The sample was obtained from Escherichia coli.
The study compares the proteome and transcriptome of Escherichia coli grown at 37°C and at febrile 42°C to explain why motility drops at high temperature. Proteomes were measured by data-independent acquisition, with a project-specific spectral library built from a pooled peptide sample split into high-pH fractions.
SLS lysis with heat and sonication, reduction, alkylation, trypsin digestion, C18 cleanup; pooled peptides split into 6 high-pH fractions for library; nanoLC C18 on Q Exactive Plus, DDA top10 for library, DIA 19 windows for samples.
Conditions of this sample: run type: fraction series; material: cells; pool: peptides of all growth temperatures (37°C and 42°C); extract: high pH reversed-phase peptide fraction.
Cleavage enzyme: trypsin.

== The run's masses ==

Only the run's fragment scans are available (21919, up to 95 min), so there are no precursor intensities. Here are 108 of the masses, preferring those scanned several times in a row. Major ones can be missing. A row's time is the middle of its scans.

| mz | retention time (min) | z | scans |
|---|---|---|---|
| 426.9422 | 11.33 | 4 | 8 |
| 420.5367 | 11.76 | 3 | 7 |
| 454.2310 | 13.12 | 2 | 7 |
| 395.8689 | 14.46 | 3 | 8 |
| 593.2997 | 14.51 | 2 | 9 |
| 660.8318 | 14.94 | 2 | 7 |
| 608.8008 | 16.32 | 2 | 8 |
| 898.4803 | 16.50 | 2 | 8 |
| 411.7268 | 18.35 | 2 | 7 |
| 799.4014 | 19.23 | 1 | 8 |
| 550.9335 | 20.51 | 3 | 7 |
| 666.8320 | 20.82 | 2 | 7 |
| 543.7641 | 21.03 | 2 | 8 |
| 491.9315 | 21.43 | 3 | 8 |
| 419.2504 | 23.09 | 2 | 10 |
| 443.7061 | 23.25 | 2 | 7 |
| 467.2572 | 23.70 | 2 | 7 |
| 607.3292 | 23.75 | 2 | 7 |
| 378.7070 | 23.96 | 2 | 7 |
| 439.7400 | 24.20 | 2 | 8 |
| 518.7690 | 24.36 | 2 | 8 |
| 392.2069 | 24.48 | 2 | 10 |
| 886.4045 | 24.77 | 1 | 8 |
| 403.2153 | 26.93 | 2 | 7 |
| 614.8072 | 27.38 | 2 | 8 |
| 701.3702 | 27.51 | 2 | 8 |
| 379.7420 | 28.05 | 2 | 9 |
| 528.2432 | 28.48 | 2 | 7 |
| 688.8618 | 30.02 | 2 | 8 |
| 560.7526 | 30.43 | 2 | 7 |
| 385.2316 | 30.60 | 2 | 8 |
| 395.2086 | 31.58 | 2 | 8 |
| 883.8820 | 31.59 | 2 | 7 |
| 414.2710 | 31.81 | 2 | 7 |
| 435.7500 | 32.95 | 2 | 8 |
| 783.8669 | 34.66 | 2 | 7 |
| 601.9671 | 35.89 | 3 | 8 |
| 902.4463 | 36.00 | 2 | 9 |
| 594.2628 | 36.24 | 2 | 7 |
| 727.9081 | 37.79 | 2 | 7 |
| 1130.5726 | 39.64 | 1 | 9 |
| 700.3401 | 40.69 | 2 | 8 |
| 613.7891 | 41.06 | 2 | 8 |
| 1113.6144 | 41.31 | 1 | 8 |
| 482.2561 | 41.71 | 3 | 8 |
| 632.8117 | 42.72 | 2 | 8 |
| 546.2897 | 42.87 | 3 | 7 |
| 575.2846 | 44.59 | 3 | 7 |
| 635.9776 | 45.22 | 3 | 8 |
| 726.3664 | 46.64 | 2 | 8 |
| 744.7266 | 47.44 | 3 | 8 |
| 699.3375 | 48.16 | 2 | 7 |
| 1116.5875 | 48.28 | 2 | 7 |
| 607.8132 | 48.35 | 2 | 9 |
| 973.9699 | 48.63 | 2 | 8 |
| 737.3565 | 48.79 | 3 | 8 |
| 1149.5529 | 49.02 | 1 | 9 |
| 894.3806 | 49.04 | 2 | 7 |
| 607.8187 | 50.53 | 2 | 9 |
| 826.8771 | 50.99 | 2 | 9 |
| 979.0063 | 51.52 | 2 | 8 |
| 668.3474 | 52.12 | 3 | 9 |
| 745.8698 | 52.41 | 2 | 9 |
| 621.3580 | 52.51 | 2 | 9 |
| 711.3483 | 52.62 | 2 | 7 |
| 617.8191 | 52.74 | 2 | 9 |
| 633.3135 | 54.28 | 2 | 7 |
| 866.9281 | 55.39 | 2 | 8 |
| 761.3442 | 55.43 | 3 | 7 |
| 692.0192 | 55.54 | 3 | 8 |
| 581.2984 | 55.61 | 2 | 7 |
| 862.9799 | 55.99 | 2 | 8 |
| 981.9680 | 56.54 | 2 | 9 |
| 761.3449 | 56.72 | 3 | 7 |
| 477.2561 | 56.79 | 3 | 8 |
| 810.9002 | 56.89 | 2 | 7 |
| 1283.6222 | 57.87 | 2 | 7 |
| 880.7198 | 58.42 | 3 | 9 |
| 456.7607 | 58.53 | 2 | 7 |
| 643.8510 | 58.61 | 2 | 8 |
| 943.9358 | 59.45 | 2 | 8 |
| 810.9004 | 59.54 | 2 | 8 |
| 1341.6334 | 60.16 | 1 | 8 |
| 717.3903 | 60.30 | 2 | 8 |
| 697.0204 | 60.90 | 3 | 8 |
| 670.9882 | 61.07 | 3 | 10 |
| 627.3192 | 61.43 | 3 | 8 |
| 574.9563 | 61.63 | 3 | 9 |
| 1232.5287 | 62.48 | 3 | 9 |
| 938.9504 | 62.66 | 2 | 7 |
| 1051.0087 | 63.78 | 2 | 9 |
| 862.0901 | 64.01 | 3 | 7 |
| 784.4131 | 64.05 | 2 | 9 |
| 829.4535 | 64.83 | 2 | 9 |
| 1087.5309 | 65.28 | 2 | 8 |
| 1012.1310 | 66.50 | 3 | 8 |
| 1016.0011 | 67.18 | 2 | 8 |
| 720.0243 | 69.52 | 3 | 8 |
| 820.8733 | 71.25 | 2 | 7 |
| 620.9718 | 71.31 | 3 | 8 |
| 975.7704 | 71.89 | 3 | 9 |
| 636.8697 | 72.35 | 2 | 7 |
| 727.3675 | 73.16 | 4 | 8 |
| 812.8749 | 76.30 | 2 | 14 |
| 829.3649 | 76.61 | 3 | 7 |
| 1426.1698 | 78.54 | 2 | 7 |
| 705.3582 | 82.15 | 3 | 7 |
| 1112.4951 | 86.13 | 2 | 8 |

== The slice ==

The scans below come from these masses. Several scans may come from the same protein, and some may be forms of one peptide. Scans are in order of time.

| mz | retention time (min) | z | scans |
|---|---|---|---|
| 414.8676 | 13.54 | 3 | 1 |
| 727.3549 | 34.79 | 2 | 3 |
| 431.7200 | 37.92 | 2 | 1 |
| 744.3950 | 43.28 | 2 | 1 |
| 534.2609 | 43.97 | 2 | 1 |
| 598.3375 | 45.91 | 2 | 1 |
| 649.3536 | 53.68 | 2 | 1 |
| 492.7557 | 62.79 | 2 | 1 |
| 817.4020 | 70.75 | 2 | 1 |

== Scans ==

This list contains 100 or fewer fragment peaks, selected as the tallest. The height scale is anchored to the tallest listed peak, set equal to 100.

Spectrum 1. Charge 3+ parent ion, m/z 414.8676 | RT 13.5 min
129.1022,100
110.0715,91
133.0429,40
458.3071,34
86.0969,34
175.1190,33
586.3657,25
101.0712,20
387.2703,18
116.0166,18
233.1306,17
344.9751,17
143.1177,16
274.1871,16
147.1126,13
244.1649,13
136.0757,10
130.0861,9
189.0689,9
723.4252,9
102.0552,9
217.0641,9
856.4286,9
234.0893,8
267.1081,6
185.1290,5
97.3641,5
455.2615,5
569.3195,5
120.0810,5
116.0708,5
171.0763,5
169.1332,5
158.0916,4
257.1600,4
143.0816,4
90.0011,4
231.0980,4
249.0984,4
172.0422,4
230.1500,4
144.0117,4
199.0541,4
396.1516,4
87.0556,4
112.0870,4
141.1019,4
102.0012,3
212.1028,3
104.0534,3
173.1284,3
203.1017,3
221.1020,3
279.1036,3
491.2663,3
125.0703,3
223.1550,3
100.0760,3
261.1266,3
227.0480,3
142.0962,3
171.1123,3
Peptide: C(+57.02)TEEHQAIVR, almost certain
From: Uncharacterized protein YggL (yggL, P38521)
Fragment assignments:
ion	m/z
Imm-L/I	86.0969
Imm-Q	101.0712
Imm-E	102.0552
Imm-H	110.0715
Imm-R-NH3	112.0870
a1+	133.0429
y1-NH3+	158.0916
y1+	175.1190
internal-AI	185.1290
internal-TE-CO	203.1017
internal-TE	231.0980
a2+	234.0893
internal-EH-H2O	249.0984
y2-NH3+	257.1600
internal-EH	267.1081
y2+	274.1871
y3+	387.2703
internal-EEH	396.1516
y4+	458.3071
y5+	586.3657
y6+	723.4252

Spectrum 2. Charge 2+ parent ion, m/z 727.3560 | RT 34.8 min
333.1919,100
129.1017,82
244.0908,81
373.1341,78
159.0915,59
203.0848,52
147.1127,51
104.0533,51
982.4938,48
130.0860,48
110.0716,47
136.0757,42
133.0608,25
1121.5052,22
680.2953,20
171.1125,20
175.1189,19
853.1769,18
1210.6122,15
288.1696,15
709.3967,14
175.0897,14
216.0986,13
Peptide: DQEVHAVVQDWK, almost certain
From: DNA translocase FtsK (ftsK, P46889)
Fragment assignments:
ion	m/z
Imm-H	110.0716
y1-H2O+	129.1017
y1-NH3+	130.0860
y1+	147.1127
Imm-W	159.0915
internal-AV	171.1125
a2+	216.0986
b2+	244.0908
y2+	333.1919
b3+	373.1341
b6+	680.2953
y8+	982.4938
b10+	1121.5052
y10+	1210.6122

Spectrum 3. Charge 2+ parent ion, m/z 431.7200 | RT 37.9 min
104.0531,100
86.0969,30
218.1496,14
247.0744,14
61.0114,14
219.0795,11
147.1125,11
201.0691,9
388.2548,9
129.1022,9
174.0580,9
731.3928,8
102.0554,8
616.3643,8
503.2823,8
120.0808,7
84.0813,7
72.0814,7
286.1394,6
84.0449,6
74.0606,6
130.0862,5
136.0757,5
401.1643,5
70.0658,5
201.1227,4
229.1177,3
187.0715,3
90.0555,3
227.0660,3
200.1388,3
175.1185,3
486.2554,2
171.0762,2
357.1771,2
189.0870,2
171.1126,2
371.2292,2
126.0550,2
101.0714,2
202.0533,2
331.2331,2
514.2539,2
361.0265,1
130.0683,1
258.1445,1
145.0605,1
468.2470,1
Peptide: MDLDGLAK, almost certain
From: Ribosomal RNA large subunit methyltransferase K/L (rlmL, P75864)
Fragment assignments:
ion	m/z
Imm-K-NH3	84.0813
Imm-L/I	86.0969
Imm-M	104.0531
y1-H2O+	129.1022
y1-NH3+	130.0862
y1+	147.1125
internal-GL	171.1126
y2-H2O+	200.1388
y2-NH3+	201.1227
y2+	218.1496
a2+	219.0795
internal-DL	229.1177
b2+	247.0744
internal-LDG	286.1394
y3+	331.2331
internal-DGLA	357.1771
y4-NH3+	371.2292
y4+	388.2548
internal-DLDG	401.1643
y5-NH3+	486.2554
y5+	503.2823
y6+	616.3643
y7+	731.3928

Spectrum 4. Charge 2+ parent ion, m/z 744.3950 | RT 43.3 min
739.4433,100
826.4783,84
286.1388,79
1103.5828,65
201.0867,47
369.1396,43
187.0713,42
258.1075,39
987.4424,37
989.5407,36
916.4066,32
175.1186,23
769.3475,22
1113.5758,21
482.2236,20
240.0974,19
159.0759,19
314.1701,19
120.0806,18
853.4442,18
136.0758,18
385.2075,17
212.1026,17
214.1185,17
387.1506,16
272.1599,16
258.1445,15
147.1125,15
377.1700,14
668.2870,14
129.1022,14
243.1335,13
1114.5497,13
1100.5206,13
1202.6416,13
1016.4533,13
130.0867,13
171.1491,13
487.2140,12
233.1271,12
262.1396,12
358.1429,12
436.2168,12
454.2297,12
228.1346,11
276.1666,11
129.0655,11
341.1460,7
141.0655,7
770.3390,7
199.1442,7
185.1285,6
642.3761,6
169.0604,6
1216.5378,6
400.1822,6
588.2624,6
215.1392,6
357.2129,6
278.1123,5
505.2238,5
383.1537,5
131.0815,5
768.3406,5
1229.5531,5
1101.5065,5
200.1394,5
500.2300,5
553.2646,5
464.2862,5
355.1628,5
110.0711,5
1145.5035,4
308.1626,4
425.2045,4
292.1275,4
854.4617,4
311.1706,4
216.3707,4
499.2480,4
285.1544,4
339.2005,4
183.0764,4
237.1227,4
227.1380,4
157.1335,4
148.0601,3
Peptide: ADVVNYSPGPVITR, almost certain
From: DNA translocase FtsK (ftsK, P46889)
Fragment assignments:
ion	m/z
Imm-Y	136.0758
a2+	159.0759
b2-H2O+	169.0604
internal-VV-CO	171.1491
y1+	175.1186
b2+	187.0713
internal-VV	199.1442
internal-VN	214.1185
internal-IT	215.1392
a3+	258.1445
y2+	276.1666
internal-NY	278.1123
b3+	286.1388
internal-DVV	314.1701
a4+	357.2129
b4+	385.2075
internal-PGPVI	464.2862
b5-NH3+	482.2236
b5+	499.2480
y7+	739.4433
y8+	826.4783
y9+	989.5407
y10+	1103.5828
y11+	1202.6416

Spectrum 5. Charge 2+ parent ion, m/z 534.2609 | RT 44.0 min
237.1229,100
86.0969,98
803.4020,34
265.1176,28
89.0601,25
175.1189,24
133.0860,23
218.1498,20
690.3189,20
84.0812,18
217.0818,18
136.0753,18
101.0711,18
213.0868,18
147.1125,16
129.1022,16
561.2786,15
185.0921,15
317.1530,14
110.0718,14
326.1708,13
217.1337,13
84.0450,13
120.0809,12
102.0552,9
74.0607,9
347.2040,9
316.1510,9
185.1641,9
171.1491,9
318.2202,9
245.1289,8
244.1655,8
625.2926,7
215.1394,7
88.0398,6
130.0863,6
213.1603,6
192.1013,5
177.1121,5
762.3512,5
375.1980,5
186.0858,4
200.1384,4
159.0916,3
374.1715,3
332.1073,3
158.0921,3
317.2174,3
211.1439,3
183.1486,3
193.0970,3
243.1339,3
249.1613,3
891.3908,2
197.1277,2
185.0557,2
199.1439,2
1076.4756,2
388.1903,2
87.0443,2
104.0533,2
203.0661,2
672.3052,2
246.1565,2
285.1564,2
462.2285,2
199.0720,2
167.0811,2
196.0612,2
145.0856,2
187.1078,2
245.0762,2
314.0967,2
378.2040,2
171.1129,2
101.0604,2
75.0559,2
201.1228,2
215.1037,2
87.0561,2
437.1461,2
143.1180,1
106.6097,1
Peptide: TYLEWAER, almost certain
From: Ribosomal RNA large subunit methyltransferase K/L (rlmL, P75864)
Fragment assignments:
ion	m/z
a1+	74.0607
Imm-E-H2O	84.0450
Imm-L/I	86.0969
Imm-E	102.0552
Imm-Y	136.0753
y1-NH3+	158.0921
Imm-W	159.0916
y1+	175.1189
internal-LE-CO	215.1394
a2+	237.1229
internal-LE	243.1339
b2+	265.1176
y3+	375.1980
b3+	378.2040
y4+	561.2786
y5-H2O+	672.3052
y5+	690.3189
y6+	803.4020

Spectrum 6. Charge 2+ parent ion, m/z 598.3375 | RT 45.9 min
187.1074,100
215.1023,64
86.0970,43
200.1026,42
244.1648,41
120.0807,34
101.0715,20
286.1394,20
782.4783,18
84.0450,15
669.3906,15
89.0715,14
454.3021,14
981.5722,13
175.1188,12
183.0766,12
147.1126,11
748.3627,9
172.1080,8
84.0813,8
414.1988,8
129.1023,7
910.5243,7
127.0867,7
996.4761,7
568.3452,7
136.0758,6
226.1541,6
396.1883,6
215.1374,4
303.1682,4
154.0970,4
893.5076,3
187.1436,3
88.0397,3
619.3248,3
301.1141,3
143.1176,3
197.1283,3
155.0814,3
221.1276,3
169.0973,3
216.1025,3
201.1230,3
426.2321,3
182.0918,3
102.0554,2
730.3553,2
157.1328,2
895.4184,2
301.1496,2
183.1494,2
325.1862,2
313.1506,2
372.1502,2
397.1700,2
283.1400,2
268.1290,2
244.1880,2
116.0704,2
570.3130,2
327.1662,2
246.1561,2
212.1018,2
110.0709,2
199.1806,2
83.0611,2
Peptide: DVAQLTNPLPK, almost certain
From: Ribosomal RNA large subunit methyltransferase K/L (rlmL, P75864)
Fragment assignments:
ion	m/z
Imm-Q-NH3	84.0450
Imm-K-NH3	84.0813
Imm-L/I	86.0970
a1+	88.0397
Imm-Q	101.0715
y1-H2O+	129.1023
y1+	147.1126
internal-AQ-CO	172.1080
a2+	187.1074
internal-LT-CO	187.1436
internal-LT-H2O	197.1283
internal-AQ	200.1026
internal-NP	212.1018
b2+	215.1023
internal-LT	215.1374
y2-H2O+	226.1541
y2+	244.1648
b3-H2O+	268.1290
b3+	286.1394
internal-TNP	313.1506
internal-NPL	325.1862
b4-H2O+	396.1883
b4-NH3+	397.1700
b4+	414.1988
internal-LTNP	426.2321
y4+	454.3021
y5+	568.3452
y6+	669.3906
y7+	782.4783
y8-NH3+	893.5076
y9+	981.5722

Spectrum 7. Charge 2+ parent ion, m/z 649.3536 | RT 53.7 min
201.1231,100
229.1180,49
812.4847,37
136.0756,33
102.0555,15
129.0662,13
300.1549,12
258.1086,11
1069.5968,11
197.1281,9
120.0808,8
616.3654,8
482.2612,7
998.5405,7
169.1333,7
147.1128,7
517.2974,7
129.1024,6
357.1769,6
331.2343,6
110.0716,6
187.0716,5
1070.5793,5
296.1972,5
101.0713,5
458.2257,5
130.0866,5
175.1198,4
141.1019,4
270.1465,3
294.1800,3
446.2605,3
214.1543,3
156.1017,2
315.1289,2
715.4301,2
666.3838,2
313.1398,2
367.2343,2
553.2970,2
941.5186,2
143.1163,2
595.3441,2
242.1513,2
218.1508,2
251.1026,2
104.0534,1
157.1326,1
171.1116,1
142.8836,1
Peptide: DIAGEPVVADLAK, almost certain
From: DNA translocase FtsK (ftsK, P46889)
Fragment assignments:
ion	m/z
internal-AG-CO	101.0713
Imm-E	102.0555
internal-AG	129.0662
y1-H2O+	129.1024
y1-NH3+	130.0866
internal-VA-CO	143.1163
y1+	147.1128
internal-PV-CO	169.1333
internal-VA	171.1116
internal-GE	187.0716
internal-PV	197.1281
a2+	201.1231
y2+	218.1508
b2+	229.1180
internal-IAG	242.1513
internal-AGE	258.1086
internal-PVV	296.1972
b3+	300.1549
y3+	331.2343
b4+	357.1769
internal-PVVA	367.2343
y4+	446.2605
internal-PVVAD	482.2612
y5+	517.2974
internal-PVVADL	595.3441
y6+	616.3654
y7+	715.4301
y8+	812.4847
y9+	941.5186
y10+	998.5405
y11+	1069.5968

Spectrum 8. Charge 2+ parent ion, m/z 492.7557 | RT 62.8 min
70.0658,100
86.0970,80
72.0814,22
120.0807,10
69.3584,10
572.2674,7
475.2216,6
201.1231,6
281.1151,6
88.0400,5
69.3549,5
Peptide: EVLAPPPFD, highly likely
From: DNA translocase FtsK (ftsK, P46889)
Fragment assignments:
ion	m/z
Imm-P	70.0658
Imm-V	72.0814
Imm-L/I	86.0970
Imm-D	88.0400
Imm-F	120.0807
a2+	201.1231
y2+	281.1151
y4+	475.2216
y5+	572.2674

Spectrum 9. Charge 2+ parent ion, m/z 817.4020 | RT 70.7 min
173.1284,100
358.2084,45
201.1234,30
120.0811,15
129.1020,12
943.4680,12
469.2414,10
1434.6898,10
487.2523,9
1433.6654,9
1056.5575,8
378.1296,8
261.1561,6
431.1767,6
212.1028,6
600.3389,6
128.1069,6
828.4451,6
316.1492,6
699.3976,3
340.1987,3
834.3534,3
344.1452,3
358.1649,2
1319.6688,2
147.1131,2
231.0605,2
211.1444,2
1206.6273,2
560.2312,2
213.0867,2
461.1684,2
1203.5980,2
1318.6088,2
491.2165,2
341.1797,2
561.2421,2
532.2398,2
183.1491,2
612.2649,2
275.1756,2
Peptide: TVDDFIN(+0.98)EVIEPNK, almost certain
From: Uncharacterized protein YggL (yggL, P38521)
Fragment assignments:
ion	m/z
Imm-F	120.0811
y1-H2O+	129.1020
y1+	147.1131
a2+	173.1284
b2+	201.1234
internal-PN	212.1028
internal-DD	231.0605
y2+	261.1561
b3+	316.1492
y3-H2O+	340.1987
y3-NH3+	341.1797
internal-N(+0.98)EV	344.1452
y3+	358.2084
internal-DDF	378.1296
b4+	431.1767
y4-H2O+	469.2414
y4+	487.2523
internal-DDFI	491.2165
b5-H2O+	560.2312
y5+	600.3389
y6+	699.3976
y7+	828.4451
y8+	943.4680
y9+	1056.5575
y12+	1433.6654

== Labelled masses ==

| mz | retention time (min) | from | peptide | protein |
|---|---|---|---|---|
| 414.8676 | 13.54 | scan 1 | C(+57.02)TEEHQAIVR | yggL |
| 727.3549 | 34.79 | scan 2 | DQEVHAVVQDWK | ftsK |
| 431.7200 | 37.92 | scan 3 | MDLDGLAK | rlmL |
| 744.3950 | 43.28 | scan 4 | ADVVNYSPGPVITR | ftsK |
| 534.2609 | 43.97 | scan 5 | TYLEWAER | rlmL |
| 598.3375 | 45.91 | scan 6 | DVAQLTNPLPK | rlmL |
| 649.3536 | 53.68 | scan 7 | DIAGEPVVADLAK | ftsK |
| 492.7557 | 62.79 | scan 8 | EVLAPPPFD | ftsK |
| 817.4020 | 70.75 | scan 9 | TVDDFIN(+0.98)EVIEPNK | yggL |

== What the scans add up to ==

- Scans 1 and 9: 2 peptides of Uncharacterized protein YggL (yggL, P38521). These scans cover residues 41-54 and 77-86 of its 108 residues.
- Scans 2, 4, 7 and 8: 4 peptides of DNA translocase FtsK (ftsK, P46889). These scans cover residues 879-892, 971-983, 1224-1235 and 1321-1329 of its 1329 residues.
- Scans 3, 5 and 6: 3 peptides of Ribosomal RNA large subunit methyltransferase K/L (rlmL, P75864). These scans cover residues 290-300, 572-579 and 663-670 of its 702 residues.